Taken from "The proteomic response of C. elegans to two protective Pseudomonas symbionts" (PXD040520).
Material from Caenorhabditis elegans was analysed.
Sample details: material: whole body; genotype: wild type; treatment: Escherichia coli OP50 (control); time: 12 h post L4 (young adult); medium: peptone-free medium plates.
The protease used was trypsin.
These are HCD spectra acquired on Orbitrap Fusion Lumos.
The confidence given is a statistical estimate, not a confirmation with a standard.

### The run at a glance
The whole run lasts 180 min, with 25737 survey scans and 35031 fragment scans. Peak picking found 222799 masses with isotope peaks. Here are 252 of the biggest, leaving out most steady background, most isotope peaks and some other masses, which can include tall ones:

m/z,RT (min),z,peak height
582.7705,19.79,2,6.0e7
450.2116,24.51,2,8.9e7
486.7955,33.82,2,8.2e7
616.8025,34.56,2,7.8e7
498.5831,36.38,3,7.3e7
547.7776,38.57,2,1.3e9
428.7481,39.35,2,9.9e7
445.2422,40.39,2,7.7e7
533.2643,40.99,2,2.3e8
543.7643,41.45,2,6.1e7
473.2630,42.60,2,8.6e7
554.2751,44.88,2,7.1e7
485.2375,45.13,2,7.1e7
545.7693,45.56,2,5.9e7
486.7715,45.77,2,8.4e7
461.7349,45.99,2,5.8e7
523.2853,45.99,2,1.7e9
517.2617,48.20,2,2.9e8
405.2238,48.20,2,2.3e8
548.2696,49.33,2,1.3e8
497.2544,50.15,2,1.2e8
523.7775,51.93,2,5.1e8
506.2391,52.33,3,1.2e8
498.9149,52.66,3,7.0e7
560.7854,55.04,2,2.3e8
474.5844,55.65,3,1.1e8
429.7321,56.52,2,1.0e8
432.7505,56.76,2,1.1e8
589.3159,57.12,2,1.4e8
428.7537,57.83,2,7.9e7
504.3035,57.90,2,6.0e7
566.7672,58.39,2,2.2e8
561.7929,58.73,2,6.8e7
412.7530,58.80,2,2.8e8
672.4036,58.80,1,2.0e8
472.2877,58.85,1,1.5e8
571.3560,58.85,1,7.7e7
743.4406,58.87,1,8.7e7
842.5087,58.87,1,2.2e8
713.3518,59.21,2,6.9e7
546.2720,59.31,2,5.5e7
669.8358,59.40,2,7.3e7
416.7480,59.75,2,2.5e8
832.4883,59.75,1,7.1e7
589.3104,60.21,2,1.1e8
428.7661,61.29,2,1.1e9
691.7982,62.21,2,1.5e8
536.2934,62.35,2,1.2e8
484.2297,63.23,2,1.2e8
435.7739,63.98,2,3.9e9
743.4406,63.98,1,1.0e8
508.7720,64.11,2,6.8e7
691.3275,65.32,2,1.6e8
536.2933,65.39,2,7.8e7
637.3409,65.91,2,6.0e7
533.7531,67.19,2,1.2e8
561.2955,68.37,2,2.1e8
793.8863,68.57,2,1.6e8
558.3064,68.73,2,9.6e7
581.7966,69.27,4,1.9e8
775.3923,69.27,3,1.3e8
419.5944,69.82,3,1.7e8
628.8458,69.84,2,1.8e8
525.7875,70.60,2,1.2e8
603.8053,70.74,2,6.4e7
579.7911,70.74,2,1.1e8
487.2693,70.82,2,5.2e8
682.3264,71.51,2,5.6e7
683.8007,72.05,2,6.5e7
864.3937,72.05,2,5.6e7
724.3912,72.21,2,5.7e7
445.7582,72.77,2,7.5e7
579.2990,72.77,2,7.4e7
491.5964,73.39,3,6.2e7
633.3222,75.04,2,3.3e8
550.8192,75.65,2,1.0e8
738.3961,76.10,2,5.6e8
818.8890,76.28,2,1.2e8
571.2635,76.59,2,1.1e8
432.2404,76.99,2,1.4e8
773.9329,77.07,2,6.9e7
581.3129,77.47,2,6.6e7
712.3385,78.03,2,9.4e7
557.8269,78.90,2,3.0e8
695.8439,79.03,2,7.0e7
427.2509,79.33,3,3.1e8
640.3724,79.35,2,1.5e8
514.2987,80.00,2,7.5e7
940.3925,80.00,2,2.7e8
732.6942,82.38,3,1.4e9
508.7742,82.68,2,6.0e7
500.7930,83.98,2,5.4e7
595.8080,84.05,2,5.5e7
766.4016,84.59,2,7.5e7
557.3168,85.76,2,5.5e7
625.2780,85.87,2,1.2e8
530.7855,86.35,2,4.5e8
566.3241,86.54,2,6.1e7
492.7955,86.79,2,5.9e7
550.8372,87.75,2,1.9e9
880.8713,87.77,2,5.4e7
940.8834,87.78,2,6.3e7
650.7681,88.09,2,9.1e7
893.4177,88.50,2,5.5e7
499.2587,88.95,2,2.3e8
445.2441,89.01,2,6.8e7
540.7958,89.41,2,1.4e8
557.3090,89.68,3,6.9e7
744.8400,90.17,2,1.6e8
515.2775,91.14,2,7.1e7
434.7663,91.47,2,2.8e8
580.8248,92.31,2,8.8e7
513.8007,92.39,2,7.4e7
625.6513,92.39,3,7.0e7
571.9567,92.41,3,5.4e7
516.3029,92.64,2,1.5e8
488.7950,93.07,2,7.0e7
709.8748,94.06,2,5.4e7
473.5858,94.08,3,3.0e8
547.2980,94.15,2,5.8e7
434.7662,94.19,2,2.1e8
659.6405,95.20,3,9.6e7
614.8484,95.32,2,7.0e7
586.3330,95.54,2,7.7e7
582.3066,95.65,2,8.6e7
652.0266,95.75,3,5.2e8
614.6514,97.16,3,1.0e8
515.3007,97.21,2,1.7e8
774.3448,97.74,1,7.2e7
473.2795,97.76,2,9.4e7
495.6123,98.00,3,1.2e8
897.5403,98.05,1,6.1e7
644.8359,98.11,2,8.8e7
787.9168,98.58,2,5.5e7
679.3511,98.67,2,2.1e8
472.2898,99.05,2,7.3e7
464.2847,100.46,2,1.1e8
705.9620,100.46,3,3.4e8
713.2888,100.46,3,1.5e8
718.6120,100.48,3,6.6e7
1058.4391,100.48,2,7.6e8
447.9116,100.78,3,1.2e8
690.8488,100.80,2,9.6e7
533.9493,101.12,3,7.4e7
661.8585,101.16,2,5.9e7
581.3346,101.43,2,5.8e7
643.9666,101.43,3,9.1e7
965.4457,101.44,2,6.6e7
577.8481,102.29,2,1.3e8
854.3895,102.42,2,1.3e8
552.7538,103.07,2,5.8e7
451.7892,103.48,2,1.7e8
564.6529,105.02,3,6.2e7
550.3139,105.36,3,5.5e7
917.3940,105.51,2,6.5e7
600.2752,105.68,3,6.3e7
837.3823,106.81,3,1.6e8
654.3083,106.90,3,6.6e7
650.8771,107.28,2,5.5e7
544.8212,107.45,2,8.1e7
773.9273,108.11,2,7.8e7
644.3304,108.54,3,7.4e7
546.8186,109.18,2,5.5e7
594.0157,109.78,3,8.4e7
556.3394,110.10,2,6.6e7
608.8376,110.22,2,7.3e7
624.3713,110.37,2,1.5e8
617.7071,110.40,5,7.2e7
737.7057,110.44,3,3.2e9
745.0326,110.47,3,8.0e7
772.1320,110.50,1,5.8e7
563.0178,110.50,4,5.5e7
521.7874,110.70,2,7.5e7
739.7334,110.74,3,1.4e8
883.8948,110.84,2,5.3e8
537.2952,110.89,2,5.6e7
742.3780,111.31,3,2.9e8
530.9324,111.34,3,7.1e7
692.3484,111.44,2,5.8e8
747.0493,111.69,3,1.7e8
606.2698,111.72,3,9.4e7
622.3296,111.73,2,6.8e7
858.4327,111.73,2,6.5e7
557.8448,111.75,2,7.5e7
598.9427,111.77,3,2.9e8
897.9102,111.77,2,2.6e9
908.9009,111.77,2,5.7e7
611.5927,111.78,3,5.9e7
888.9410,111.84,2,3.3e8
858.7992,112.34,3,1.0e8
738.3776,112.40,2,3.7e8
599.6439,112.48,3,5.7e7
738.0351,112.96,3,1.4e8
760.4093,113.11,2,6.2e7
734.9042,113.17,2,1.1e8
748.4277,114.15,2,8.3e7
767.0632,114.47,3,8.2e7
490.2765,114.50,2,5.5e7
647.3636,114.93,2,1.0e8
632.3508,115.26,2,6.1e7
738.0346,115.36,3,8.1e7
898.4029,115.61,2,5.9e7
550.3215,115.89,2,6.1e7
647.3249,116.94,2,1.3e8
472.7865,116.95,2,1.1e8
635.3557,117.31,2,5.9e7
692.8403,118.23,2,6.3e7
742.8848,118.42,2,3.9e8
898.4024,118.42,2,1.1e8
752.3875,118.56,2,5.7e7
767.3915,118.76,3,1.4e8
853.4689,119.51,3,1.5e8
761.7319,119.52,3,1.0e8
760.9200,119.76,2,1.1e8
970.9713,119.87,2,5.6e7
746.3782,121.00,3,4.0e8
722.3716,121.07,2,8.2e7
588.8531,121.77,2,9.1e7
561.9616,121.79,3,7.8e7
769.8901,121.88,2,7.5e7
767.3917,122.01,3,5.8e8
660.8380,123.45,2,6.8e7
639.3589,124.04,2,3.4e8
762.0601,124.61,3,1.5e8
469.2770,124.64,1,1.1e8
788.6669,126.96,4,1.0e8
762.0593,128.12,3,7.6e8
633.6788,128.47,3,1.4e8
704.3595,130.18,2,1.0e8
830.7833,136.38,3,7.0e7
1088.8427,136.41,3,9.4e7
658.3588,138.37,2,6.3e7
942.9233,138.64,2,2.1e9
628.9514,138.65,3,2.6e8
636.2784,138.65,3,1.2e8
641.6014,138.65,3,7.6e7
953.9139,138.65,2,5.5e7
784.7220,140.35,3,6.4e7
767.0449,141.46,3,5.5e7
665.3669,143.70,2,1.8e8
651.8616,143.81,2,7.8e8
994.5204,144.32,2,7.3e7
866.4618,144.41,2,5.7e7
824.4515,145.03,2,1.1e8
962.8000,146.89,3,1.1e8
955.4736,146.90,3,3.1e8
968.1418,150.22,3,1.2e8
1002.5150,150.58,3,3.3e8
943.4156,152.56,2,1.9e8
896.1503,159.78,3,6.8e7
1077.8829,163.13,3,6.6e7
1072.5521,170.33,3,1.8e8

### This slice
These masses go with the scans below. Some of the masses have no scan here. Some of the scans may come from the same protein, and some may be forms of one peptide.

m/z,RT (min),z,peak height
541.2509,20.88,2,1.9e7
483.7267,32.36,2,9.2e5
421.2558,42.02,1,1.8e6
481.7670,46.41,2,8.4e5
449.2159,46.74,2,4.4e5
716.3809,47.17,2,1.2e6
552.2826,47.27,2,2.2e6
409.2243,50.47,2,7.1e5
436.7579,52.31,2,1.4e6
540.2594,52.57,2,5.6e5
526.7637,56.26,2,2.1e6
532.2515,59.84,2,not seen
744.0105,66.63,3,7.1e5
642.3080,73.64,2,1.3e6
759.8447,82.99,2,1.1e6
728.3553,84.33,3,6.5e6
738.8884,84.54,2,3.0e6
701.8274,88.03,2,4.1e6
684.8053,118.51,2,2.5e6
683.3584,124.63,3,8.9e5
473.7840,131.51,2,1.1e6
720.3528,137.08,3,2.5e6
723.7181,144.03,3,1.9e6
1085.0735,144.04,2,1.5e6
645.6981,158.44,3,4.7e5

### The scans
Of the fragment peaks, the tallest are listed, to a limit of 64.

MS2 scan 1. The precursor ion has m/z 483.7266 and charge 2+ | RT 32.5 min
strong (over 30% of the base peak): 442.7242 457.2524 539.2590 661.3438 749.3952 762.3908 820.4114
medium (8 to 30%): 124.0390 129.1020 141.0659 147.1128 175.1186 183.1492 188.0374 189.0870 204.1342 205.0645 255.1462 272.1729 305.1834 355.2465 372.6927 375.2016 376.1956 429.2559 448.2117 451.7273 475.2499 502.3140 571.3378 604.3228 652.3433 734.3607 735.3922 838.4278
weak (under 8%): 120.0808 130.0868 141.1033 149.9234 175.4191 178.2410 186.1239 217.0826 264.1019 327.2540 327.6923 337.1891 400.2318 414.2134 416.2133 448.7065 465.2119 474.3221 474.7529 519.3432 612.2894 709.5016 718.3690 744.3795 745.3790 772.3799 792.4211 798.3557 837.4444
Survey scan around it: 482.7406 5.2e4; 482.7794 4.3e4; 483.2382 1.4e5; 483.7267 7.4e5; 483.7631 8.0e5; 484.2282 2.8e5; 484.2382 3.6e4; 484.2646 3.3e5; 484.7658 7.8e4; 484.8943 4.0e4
Identified fragments: y1 +R = 175.1186 | y2 +P = 272.1729 | y3 +Q = 400.2318 | y4 +G = 457.2524 | y5 +F = 604.3228 | y6 +G = 661.3438 | y7 +T = 762.3908 | b2 +GM[Oxidation] = 205.0645 | y2-17 = 255.1462 | y7-18 = 744.3795 | y7-18(2+) = 372.6927 | b2-64 = 141.0659 | precursor-64(2+) = 451.7273 | F immonium = 120.0808
Likeliest peptide: GM[Oxidation]TGFGQPR
Confidence: 99%

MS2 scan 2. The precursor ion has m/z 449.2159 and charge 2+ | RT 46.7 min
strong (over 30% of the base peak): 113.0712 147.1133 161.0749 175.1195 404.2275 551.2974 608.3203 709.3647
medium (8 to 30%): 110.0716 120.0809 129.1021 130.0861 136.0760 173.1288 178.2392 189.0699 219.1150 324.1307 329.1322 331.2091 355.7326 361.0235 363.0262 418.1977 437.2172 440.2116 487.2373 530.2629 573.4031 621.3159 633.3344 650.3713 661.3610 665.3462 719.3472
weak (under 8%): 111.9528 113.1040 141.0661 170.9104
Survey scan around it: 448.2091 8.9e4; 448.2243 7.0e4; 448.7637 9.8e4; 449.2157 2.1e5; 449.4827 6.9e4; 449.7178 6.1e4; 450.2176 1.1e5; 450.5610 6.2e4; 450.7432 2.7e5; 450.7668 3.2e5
Identified fragments: y1 +R = 175.1195 | y4 +GTA = 404.2275 | y5 +F = 551.2974 | y6 +G = 608.3203 | y7 +T = 709.3647 | b2 +GM = 189.0699 | b4-18 = 329.1322 | a2 = 161.0749 | precursor-18(2+) = 440.2116 | F immonium = 120.0809
Likeliest peptide: GMTGFGTAR
Confidence: 99%

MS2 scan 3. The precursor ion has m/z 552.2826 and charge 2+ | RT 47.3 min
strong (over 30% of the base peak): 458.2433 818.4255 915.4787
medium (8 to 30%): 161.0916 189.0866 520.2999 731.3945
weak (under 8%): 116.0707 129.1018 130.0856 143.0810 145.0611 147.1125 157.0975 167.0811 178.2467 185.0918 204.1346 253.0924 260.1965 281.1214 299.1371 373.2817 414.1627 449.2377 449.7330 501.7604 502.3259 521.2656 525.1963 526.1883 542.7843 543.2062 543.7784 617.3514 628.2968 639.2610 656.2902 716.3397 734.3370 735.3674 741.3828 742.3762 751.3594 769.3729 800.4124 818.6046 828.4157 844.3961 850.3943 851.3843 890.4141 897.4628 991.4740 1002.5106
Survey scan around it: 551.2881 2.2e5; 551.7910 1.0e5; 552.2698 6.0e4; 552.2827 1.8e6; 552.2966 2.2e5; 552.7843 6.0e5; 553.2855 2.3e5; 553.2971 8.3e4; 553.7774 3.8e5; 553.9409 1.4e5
Identified fragments: y1 +K = 147.1125 | y2 +L = 260.1965 | y3 +L = 373.2817 | y4 +E = 502.3259 | y5 +D = 617.3514 | y6 +N = 731.3945 | y7 +S = 818.4255 | y8 +P = 915.4787 | y8(2+) = 458.2433 | y9 +S = 1002.5106 | y9(2+) = 501.7604 | b2 +TS = 189.0866 | y1-18 = 129.1018 | y1-17 = 130.0856 | y7-18 = 800.4124 | y8-18 = 897.4628 | y8-18(2+) = 449.2377 | y8-17(2+) = 449.7330 | a2 = 161.0916 | internal SP-28 = 157.0975 | internal SP-18 = 167.0811 | internal SP = 185.0918 | internal PSN = 299.1371 | internal PSND = 414.1627 | internal PSNDE = 543.2062 | internal PSNDEL = 656.2902
Likeliest peptide: TSPSNDELLK
Confidence: 99%

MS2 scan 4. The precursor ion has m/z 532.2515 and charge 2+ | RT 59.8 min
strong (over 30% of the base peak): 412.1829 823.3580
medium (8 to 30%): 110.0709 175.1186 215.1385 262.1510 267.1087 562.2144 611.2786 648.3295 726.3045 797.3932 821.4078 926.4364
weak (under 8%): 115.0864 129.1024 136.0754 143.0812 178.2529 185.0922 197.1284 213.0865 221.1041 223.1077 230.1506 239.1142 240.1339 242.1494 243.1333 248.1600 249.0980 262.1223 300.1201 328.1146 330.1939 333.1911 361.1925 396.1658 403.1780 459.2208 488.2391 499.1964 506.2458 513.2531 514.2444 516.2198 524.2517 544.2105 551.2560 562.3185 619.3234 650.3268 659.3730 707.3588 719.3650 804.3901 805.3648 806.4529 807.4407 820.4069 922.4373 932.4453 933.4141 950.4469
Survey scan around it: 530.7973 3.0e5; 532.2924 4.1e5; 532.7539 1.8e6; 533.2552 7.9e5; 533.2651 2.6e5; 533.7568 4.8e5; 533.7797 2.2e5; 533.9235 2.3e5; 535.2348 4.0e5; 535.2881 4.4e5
Identified fragments: y1 +R = 175.1186 | y4 +NFD = 551.2560 | y5 +V = 650.3268 | y6 +F = 797.3932 | y7 +E = 926.4364 | b2 +HE = 267.1087 | b2-18 = 249.0980 | b3-18 = 396.1658 | a2 = 239.1142 | H immonium = 110.0709
Likeliest peptide: HEFVNFDR
Confidence: 99%

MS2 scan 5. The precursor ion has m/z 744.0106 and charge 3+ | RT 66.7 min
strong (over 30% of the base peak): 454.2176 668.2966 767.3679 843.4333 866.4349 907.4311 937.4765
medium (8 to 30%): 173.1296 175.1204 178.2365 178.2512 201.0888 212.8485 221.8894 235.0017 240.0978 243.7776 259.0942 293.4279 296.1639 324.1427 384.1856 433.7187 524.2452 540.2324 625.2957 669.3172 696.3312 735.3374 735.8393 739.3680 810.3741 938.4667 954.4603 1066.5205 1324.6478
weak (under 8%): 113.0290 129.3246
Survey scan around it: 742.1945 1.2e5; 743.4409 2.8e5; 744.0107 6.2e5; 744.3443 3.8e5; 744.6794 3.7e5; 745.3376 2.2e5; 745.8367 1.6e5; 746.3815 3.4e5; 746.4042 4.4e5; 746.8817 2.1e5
Identified fragments: y4 = 524.2452 | y5 +T = 625.2957 | y6 +A = 696.3312 | y7 +N = 810.3741 | y8 +P = 907.4311 | y8(2+) = 454.2176 | b3 +PPT = 296.1639 | b5 +ED = 540.2324 | b6 +Q = 668.2966 | b7 +V = 767.3679 | b8 +V = 866.4349 | b9 +A = 937.4765 | b10 +E = 1066.5205 | y8-64 = 843.4333 | a7 = 739.3680 | internal AE = 201.0888 | internal EE = 259.0942
Likeliest peptide: PPTEDQVVAEEQPNATM[Oxidation]ETK
Confidence: 99%

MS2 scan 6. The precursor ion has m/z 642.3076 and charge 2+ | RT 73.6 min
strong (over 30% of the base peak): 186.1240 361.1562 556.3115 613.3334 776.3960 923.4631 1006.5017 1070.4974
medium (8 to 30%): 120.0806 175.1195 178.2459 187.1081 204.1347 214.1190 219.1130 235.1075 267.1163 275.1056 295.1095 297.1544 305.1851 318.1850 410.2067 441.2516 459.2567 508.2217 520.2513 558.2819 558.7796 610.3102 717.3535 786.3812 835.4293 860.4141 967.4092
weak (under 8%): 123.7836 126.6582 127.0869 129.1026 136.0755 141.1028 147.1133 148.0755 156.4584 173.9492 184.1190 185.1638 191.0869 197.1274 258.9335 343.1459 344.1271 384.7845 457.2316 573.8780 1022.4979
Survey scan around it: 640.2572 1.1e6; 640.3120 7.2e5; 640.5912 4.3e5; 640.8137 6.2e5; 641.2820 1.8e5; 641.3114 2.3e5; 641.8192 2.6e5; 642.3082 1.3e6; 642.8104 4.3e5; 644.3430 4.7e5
Identified fragments: y1 +K = 147.1133 | y2 +G = 204.1347 | y3 +T = 305.1851 | y5 +PG = 459.2567 | y6 +P = 556.3115 | y7 +G = 613.3334 | y8 +Y = 776.3960 | y9 +F = 923.4631 | y10 +M[Oxidation] = 1070.4974 | b2 +NV = 214.1190 | b3 +M[Oxidation] = 361.1562 | b4 +F = 508.2217 | y1-18 = 129.1026 | y2-17 = 187.1081 | y5-18 = 441.2516 | y10-64 = 1006.5017 | b3-64 = 297.1544 | b3-18 = 343.1459 | b3-17 = 344.1271 | a2 = 186.1240 | precursor-64(2+) = 610.3102 | internal M[Oxidation]F-28 = 267.1163 | internal M[Oxidation]F = 295.1095 | internal PPGTG = 410.2067 | F immonium = 120.0806 | Y immonium = 136.0755
Likeliest peptide: NVM[Oxidation]FYGPPGTGK
Confidence: 99%

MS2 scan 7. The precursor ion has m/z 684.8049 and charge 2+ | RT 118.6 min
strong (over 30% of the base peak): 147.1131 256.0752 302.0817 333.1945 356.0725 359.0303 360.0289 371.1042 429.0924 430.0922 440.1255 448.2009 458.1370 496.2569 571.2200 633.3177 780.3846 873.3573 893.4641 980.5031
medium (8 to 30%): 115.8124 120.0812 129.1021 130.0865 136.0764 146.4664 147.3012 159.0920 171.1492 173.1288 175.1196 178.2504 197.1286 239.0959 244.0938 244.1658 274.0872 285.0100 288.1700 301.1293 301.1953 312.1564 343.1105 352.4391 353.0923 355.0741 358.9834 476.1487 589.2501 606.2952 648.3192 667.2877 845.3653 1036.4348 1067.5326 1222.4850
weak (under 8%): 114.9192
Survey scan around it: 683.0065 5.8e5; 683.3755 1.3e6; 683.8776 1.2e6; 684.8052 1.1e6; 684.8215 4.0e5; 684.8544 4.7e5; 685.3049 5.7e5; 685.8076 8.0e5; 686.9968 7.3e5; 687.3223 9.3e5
Identified fragments: y1 +K = 147.1131 | y2 +W = 333.1945 | y3 +Y = 496.2569 | y4 +H = 633.3177 | y5 +F = 780.3846 | y6 +I = 893.4641 | y7 +S = 980.5031 | y8 +S = 1067.5326 | b3 +C[Pyro-carbamidomethyl]GT = 302.0817 | b5 +SS = 476.1487 | b8 +IFH = 873.3573 | y1-18 = 129.1021 | y1-17 = 130.0865 | b4-18 = 371.1042 | b5-18 = 458.1370 | b6-18 = 571.2200 | a3 = 274.0872 | a8 = 845.3653 | internal HY = 301.1293 | internal FHY = 448.2009 | F immonium = 120.0812 | Y immonium = 136.0764 | W immonium = 159.0920
Likeliest peptide: C[Pyro-carbamidomethyl]GTSSIFHYWK
Confidence: 70%

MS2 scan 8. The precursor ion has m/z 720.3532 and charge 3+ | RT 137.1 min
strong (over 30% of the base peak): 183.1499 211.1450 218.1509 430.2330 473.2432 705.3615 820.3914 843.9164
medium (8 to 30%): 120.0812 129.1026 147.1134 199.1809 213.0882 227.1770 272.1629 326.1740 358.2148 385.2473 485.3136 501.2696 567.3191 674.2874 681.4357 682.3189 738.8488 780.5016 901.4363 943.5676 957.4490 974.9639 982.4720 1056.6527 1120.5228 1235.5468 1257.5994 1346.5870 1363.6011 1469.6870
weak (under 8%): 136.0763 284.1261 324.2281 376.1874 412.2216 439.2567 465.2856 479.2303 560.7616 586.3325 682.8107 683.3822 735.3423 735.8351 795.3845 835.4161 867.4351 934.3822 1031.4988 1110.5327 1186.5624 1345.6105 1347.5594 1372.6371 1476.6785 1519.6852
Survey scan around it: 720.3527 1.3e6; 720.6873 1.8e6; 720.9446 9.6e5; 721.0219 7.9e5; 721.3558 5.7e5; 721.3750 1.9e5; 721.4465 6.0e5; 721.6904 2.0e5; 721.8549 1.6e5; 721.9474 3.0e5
Identified fragments: -
Likeliest peptide: unknown

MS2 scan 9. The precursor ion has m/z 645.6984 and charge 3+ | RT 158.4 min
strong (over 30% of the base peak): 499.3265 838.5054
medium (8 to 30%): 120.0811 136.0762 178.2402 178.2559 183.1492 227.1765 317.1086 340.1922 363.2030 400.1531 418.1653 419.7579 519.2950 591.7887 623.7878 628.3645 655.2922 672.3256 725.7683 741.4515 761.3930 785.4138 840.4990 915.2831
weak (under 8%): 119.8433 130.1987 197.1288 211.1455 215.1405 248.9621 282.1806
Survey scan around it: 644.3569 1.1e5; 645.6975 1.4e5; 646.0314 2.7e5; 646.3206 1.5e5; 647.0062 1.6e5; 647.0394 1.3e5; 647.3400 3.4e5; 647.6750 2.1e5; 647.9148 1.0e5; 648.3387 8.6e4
Identified fragments: y5 = 499.3265 | y6 +E = 628.3645 | y7 +L = 741.4515 | y8 +P = 838.5054 | y8(2+) = 419.7579 | b3 +DSN = 317.1086 | b6 +LEL = 672.3256 | b7 +L = 785.4138 | b6-17 = 655.2922 | internal LP-28 = 183.1492 | internal LP = 211.1455 | internal LL = 227.1765 | internal PAL = 282.1806
Likeliest peptide: DSNLELLAQLPLEPALAK
Confidence: 90%

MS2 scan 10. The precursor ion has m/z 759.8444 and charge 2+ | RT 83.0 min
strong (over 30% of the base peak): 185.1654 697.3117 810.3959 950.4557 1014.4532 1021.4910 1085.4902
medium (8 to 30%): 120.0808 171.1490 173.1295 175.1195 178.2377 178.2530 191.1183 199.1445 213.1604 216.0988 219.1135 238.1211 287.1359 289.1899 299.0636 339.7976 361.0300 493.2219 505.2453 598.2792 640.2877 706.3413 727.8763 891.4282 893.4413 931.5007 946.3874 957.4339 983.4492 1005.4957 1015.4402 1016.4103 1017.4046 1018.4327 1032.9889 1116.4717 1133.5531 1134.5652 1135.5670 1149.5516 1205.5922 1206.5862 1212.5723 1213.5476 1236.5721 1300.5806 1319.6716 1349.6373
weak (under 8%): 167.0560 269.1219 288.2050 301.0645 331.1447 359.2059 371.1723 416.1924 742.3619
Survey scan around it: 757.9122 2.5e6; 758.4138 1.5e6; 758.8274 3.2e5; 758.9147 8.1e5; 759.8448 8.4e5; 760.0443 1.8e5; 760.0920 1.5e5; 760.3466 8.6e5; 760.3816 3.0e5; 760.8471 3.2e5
Identified fragments: y1 +R = 175.1195 | y4 +GTC[Carbamidomethyl] = 493.2219 | y5 +F = 640.2877 | y6 +G = 697.3117 | y7 +I = 810.3959 | y8 +M[Oxidation] = 957.4339 | y9 +G = 1014.4532 | y10 +A = 1085.4902 | y11 +Q = 1213.5476 | y12 +S = 1300.5806 | b2 +FA = 219.1135 | b5 +SQA = 505.2453 | y9-64 = 950.4557 | y10-64 = 1021.4910 | y11-64 = 1149.5516 | y11-18(2+) = 598.2792 | b4-18 = 416.1924 | a2 = 191.1183 | internal ASQ = 287.1359 | F immonium = 120.0808
Likeliest peptide: FASQAGM[Oxidation]IGFGTC[Carbamidomethyl]R
Confidence: 99%

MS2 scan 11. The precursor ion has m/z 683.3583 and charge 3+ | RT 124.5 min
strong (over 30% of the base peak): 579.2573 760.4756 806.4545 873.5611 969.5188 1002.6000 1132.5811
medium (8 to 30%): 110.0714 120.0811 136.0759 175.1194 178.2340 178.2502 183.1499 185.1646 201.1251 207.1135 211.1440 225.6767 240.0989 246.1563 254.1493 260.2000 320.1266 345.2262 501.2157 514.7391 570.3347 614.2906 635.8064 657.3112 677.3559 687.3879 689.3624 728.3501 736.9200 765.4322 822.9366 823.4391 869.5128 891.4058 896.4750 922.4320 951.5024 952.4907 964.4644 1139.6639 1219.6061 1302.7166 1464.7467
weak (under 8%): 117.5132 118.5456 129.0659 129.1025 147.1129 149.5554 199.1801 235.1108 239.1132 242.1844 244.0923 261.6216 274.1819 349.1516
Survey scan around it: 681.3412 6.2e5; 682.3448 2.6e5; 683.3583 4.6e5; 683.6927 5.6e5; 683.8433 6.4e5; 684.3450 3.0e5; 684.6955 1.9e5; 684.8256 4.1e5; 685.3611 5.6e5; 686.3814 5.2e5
Identified fragments: y1 +R = 175.1194 | y6 = 760.4756 | y7 +L = 873.5611 | y8 +E = 1002.6000 | y9 +H = 1139.6639 | y9(2+) = 570.3347 | y10 +Y = 1302.7166 | y11(2+) +A = 687.3879 | y12(2+) +V = 736.9200 | y13(2+) +G = 765.4322 | y14(2+) +D = 822.9366 | y15(2+) +F = 896.4750 | y16-18(2+) = 951.5024 | b2-18 = 239.1132 | b2-17 = 240.0989 | b4-18 = 501.2157 | b8-18 = 891.4058 | b9-18(2+) = 514.7391 | b10-18(2+) = 579.2573 | b11-18(2+) = 635.8064 | precursor-18(3+) = 677.3559 | internal LP-28 = 183.1499 | internal AY-28 = 207.1135 | internal LP = 211.1440 | internal AY = 235.1108 | internal FDG = 320.1266 | H immonium = 110.0714 | F immonium = 120.0811 | Y immonium = 136.0759
Likeliest peptide: QQFDGVAYHELPLVYIR
Confidence: 99%

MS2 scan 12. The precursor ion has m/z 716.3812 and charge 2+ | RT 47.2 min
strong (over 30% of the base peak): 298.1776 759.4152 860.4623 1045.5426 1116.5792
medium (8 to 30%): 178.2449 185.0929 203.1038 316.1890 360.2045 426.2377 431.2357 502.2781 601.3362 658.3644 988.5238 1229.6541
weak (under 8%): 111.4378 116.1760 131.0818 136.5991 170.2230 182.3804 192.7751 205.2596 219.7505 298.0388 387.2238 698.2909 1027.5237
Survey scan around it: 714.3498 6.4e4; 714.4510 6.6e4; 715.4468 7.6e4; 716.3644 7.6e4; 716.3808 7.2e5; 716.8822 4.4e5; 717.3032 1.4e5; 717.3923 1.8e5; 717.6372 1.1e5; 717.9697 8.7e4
Identified fragments: y3 +GQR = 360.2045 | y4 +A = 431.2357 | y5 +A = 502.2781 | y6 +V = 601.3362 | y7 +G = 658.3644 | y8 +T = 759.4152 | y9 +T = 860.4623 | y10 +Q = 988.5238 | y11 +G = 1045.5426 | y12 +A = 1116.5792 | y13 +I = 1229.6541 | b2 +TT = 203.1038 | b3 +I = 316.1890 | b4 +A = 387.2238 | y11-18 = 1027.5237 | b2-18 = 185.0929 | b3-18 = 298.1776 | b5-18 = 426.2377
Likeliest peptide: TTIAGQTTGVAAGQR
Confidence: 99%

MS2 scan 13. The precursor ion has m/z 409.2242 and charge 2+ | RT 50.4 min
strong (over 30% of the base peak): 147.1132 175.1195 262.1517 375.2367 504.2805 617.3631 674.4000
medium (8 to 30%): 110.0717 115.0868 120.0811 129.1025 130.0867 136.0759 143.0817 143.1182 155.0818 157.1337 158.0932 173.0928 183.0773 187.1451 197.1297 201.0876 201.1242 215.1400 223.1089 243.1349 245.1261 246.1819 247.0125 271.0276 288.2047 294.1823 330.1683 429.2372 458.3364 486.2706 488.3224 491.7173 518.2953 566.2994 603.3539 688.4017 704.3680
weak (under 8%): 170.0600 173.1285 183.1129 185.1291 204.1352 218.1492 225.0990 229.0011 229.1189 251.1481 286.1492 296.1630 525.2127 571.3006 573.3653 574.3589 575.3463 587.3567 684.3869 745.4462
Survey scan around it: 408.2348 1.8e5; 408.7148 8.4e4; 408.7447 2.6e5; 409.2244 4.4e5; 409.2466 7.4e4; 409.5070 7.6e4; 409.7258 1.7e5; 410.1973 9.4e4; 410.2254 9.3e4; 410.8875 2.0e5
Identified fragments: y1 +R = 175.1195 | y2 +S = 262.1517 | y3 +L = 375.2367 | y4 +E = 504.2805 | y5 +L = 617.3631 | y6 +A = 688.4017 | b2 +EA = 201.0876 | y1-17 = 158.0932 | y2-17 = 245.1261 | y4-18 = 486.2706 | b2-18 = 183.0773 | b3-18 = 296.1630 | a2 = 173.0928 | internal AL-28 = 157.1337 | internal LS-28 = 173.1285 | internal LS-18 = 183.1129 | internal AL = 185.1291 | internal LS = 201.1242 | internal LE-28 = 215.1400 | internal LE = 243.1349 | internal ELS = 330.1683
Likeliest peptide: EALELSR
Confidence: 95%

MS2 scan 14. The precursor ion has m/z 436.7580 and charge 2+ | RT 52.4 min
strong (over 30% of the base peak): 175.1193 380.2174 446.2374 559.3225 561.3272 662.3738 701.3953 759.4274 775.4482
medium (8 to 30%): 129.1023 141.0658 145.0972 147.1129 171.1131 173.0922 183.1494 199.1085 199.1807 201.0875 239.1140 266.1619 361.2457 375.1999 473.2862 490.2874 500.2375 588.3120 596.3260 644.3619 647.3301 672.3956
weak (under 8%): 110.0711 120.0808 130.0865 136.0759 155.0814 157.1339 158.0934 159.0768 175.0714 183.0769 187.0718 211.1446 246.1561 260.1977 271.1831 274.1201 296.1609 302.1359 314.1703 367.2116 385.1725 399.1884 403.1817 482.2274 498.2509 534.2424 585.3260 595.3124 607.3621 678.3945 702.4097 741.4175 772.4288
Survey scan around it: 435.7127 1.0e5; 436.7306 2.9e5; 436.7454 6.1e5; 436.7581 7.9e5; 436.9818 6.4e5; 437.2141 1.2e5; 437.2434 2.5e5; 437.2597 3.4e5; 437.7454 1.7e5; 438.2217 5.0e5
Identified fragments: y1 +K = 147.1129 | y2 +L = 260.1977 | y3 +T = 361.2457 | y4 +E = 490.2874 | y5 +A = 561.3272 | y6 +T = 662.3738 | y7 +P = 759.4274 | y7(2+) = 380.2174 | b2 +LP = 211.1446 | y1-18 = 129.1023 | y1-17 = 130.0865 | y6-18 = 644.3619 | y7-18 = 741.4175 | b6-18 = 595.3124 | a2 = 183.1494 | internal TAE = 302.1359 | internal PTAE = 399.1884 | internal TAET = 403.1817 | internal PTAET = 500.2375
Likeliest peptide: LPTAETLK
Confidence: 99%

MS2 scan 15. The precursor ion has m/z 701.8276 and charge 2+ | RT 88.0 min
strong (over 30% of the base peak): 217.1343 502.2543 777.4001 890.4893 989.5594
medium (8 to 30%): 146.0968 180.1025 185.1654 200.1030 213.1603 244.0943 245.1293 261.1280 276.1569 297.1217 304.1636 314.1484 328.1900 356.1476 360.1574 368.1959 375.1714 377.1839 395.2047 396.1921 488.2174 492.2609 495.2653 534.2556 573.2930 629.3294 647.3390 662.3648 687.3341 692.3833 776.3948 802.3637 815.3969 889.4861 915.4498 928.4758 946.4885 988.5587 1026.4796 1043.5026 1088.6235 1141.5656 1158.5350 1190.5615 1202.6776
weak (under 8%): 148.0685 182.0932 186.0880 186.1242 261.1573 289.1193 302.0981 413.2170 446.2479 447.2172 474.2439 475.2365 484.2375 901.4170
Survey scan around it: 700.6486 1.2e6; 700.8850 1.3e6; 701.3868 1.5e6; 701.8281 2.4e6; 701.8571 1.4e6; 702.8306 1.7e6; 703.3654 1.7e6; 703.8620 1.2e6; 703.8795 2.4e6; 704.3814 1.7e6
Identified fragments: -
Likeliest peptide: unknown
A peptide near this m/z would explain some peaks: QANVVINAVGPYR (2+), giving b2 = 200.1030 | b3 = 314.1484 | b4 = 413.2170 | y6 = 662.3648 | y8 = 889.4861 | y9 = 988.5587

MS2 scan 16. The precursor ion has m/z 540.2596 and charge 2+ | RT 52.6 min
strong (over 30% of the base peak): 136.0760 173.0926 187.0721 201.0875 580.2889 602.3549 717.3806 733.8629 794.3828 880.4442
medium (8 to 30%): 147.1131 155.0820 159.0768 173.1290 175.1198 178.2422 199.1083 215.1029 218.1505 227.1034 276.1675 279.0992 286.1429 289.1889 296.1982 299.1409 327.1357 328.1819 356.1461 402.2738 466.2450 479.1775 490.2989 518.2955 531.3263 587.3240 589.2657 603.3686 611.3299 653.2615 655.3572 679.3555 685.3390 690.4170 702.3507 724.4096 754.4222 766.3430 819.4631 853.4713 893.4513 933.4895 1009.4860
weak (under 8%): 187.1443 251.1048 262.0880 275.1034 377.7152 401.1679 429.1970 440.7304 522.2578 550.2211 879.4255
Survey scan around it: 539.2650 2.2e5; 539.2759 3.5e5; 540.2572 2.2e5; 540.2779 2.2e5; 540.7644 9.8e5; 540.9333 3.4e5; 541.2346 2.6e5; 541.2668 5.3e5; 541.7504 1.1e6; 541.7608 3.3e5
Identified fragments: y1 +R = 175.1198 | y3 +YQ = 466.2450 | y4 +N = 580.2889 | y5 +V = 679.3555 | y6 +D = 794.3828 | y7 +V = 893.4513 | b2 +DA = 187.0721 | b3 +V = 286.1429 | b4 +D = 401.1679 | a2 = 159.0768 | Y immonium = 136.0760
Likeliest peptide: DAVDVNYQR
Confidence: 99%
Likely interfering peptide: AEYDAEIAAK (2+), giving y1 = 147.1131 | b2 = 201.0875 | y2 = 218.1505 | y3 = 289.1889 | y4 = 402.2738 | b4 = 479.1775 | b5 = 550.2211 | y6 = 602.3549 | y7 = 717.3806 | y8 = 880.4442 | y9 = 1009.4860

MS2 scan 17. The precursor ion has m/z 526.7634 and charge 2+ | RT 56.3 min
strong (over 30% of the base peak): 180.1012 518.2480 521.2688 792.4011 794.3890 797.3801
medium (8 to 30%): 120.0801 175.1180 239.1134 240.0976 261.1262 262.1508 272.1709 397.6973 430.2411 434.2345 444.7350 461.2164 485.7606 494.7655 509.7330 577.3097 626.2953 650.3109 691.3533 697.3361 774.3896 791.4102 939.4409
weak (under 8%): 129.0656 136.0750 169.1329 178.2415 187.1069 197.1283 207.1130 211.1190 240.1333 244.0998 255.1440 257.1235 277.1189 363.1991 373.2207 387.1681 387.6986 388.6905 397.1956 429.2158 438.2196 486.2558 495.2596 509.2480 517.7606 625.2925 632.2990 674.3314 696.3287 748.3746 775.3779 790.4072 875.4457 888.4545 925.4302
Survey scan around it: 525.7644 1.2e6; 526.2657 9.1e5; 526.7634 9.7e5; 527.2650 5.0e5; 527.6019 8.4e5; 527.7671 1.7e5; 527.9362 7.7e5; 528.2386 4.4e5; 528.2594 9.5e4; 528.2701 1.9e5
Identified fragments: y1 +R = 175.1180 | y2 +P = 272.1709 | y3 +T = 373.2207 | y4 +G = 430.2411 | y5 +F = 577.3097 | y6 +N = 691.3533 | y7 +T = 792.4011 | y8 +M[Oxidation] = 939.4409 | b2 +LM[Oxidation] = 261.1262 | y2-17 = 255.1440 | y4-17(2+) = 207.1130 | y6-17 = 674.3314 | y7-18 = 774.3896 | y7-17 = 775.3779 | y7-18(2+) = 387.6986 | y8-18(2+) = 461.2164 | b2-64 = 197.1283 | precursor-64(2+) = 494.7655 | precursor-18(2+) = 517.7606 | precursor-17(2+) = 518.2480 | F immonium = 120.0801
Likeliest peptide: LM[Oxidation]TNFGTPR
Confidence: 99%

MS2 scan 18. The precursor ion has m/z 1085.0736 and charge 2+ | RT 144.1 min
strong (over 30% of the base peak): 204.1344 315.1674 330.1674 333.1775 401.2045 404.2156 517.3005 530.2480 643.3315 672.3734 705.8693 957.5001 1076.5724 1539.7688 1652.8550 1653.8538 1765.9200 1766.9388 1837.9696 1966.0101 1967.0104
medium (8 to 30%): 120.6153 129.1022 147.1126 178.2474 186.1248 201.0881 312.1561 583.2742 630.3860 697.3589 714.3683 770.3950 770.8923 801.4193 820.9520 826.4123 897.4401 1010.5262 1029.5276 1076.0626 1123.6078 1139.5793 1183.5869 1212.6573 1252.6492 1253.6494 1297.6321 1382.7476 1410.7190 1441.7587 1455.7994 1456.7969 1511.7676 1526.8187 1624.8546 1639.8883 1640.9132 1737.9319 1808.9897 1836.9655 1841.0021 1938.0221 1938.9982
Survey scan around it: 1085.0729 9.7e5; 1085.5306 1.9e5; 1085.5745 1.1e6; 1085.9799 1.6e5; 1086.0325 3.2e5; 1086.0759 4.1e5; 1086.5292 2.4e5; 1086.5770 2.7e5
Identified fragments: y1 +K = 147.1126 | y2 +G = 204.1344 | y3 +E = 333.1775 | y4 +A = 404.2156 | y5 +L = 517.3005 | y6 +L = 630.3860 | y11 = 1212.6573 | y13 +SR = 1455.7994 | y14 +A = 1526.8187 | y15 +I = 1639.8883 | b3 +[Acetyl]-SSL = 330.1674 | b4 +A = 401.2045 | b5 +E = 530.2480 | b6 +I = 643.3315 | b7 +A = 714.3683 | b9 +SR = 957.5001 | b11 +PE = 1183.5869 | b12 +N = 1297.6321 | b13 +L = 1410.7190 | b13(2+) = 705.8693 | b14 +E = 1539.7688 | b14(2+) = 770.3950 | b15 +L = 1652.8550 | b16 +L = 1765.9200 | b17 +A = 1836.9655 | b18 +E = 1966.0101 | y1-18 = 129.1022 | y2-18 = 186.1248 | y3-18 = 315.1674 | b3-18 = 312.1561 | b13-17(2+) = 697.3589 | a14 = 1511.7676 | a15 = 1624.8546 | a16 = 1737.9319 | a17 = 1808.9897 | a18 = 1938.0221 | precursor-18(2+) = 1076.0626 | precursor-17(2+) = 1076.5724 | internal AE = 201.0881 | internal PENLE = 583.2742 | b14(2+) iso1 = 770.8923 | y13 iso1 = 1456.7969 | b15 iso1 = 1653.8538 | b17 iso1 = 1837.9696 | b18 iso1 = 1967.0104
Likeliest peptide: [Acetyl]-SSLAEIASRPENLELLAEGK
Confidence: 99%

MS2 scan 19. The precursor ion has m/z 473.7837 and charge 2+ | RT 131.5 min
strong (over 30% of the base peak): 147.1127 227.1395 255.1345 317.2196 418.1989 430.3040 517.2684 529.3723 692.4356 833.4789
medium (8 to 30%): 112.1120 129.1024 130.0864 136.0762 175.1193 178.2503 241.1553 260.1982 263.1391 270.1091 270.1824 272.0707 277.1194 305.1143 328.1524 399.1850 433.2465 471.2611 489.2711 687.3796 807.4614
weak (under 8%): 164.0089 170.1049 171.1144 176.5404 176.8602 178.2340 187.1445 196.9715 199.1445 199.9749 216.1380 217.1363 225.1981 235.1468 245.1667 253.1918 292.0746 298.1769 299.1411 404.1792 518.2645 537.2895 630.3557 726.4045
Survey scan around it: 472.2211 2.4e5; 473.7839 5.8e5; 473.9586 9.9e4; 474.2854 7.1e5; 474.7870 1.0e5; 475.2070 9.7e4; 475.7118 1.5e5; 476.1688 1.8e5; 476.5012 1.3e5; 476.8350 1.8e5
Identified fragments: y1 +K = 147.1127 | y2 +L = 260.1982 | y3 +G = 317.2196 | y4 +L = 430.3040 | y5 +V = 529.3723 | y6 +Y = 692.4356 | y7 +D = 807.4614 | b2 +[Delta:H(2)C(2)]-LD = 255.1345 | b3 +Y = 418.1989 | b4 +V = 517.2684 | b5 +L = 630.3557 | b6 +G = 687.3796 | y1-18 = 129.1024 | y1-17 = 130.0864 | a1 = 112.1120 | a2 = 227.1395 | a4 = 489.2711 | internal LG = 171.1144 | internal YV-28 = 235.1468 | internal YV = 263.1391 | internal VLG = 270.1824 | internal YVLG = 433.2465 | Y immonium = 136.0762
Likeliest peptide: [Delta:H(2)C(2)]-LDYVLGLK
Confidence: 90%

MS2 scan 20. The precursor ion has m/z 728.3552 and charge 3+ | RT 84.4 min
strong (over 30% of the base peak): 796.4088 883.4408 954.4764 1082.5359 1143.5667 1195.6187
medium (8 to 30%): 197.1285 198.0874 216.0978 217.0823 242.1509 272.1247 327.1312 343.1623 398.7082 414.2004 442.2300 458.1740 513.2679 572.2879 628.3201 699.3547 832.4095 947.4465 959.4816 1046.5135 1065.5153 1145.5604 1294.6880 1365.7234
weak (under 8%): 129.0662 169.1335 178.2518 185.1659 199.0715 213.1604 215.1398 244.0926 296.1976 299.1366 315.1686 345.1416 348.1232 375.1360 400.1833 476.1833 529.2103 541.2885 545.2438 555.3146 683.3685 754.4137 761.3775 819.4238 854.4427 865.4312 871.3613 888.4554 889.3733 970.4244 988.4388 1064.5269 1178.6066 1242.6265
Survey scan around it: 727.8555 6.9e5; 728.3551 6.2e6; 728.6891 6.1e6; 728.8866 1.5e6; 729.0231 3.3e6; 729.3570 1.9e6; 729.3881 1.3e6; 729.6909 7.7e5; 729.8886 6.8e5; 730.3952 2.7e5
Identified fragments: -
Likeliest peptide: not identified

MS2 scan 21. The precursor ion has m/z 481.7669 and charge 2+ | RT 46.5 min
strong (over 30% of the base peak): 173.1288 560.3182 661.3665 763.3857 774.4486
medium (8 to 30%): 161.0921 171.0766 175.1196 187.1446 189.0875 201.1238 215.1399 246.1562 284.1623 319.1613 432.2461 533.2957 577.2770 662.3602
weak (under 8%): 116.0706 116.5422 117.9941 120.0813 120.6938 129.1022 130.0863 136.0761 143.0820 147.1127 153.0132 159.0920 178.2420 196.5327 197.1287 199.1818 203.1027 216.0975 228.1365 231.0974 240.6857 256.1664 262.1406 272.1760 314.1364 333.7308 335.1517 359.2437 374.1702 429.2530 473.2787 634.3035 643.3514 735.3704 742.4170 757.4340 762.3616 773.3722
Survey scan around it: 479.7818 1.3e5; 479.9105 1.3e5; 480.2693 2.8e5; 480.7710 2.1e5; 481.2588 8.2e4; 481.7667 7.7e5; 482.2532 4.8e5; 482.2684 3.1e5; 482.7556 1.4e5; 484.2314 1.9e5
Identified fragments: y1 +R = 175.1196 | y2 +A = 246.1562 | y3 +L = 359.2437 | y4 +N = 473.2787 | y5 +S = 560.3182 | y6 +T = 661.3665 | y7 +L = 774.4486 | b2 +ST = 189.0875 | y6-18 = 643.3514 | y7-17 = 757.4340 | y8-18(2+) = 429.2530 | b2-18 = 171.0766 | b3-18 = 284.1623 | a2 = 161.0921 | internal TL-28 = 187.1446 | internal TL-18 = 197.1287 | internal TL = 215.1399 | internal NL = 228.1365
Likeliest peptide: STLTSNLAR
Confidence: 99%

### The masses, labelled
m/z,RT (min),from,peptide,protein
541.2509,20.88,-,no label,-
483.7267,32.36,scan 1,GM[Oxidation]TGFGQPR,unc-87
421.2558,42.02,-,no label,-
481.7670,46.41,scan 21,STLTSNLAR,nubp-1
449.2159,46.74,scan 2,GMTGFGTAR,unc-87
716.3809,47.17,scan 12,TTIAGQTTGVAAGQR,mrps-11
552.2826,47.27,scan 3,TSPSNDELLK,acbp-1
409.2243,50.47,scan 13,EALELSR,atad-3
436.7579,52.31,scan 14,LPTAETLK,mrps-11
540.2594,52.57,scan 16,DAVDVNYQR,ampd-1
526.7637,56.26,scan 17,LM[Oxidation]TNFGTPR,unc-87
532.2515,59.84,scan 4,HEFVNFDR,ampd-1
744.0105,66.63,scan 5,PPTEDQVVAEEQPNATM[Oxidation]ETK,a variant or close relative of unc-87
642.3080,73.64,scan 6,NVM[Oxidation]FYGPPGTGK,atad-3
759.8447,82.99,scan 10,FASQAGM[Oxidation]IGFGTC[Carbamidomethyl]R,unc-87
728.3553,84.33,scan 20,no label,-
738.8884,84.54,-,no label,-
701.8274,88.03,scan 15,no label,-
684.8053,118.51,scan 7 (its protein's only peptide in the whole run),C[Pyro-carbamidomethyl]GTSSIFHYWK (uncertain),"sup-1, if the peptide is right (rests on one peptide)"
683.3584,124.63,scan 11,QQFDGVAYHELPLVYIR,mrps-11
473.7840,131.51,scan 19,[Delta:H(2)C(2)]-LDYVLGLK,rps-9
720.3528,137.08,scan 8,no label,-
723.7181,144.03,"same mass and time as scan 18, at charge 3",[Acetyl]-SSLAEIASRPENLELLAEGK,paic-1
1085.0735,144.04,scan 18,[Acetyl]-SSLAEIASRPENLELLAEGK,paic-1
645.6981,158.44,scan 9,DSNLELLAQLPLEPALAK,nubp-1

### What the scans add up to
- Scans 1, 2, 5, 10 and 17: 5 peptides of Protein unc-87 (unc-87, P37806) or of its close relatives.
- Scans 4 and 16: 2 peptides of AMP deaminase (ampd-1, A0A2C9C377). These scans cover residues 290-298 and 718-725 of its 948 residues.
- Scans 6 and 13: 2 peptides of ATPase family AAA domain-containing protein 3 (atad-3, Q20748). These scans cover residues 70-76 and 344-355 of its 595 residues.
- Scans 9 and 21: 2 peptides of Cytosolic Fe-S cluster assembly factor NUBP1 homolog (nubp-1, Q93459). These scans cover residues 73-81 and 263-280 of its 313 residues.
- Scans 11, 12 and 14: 3 peptides of Ribosomal protein S11 (mrps-11, Q23155). These scans cover residues 79-103 and 138-152 of its 208 residues.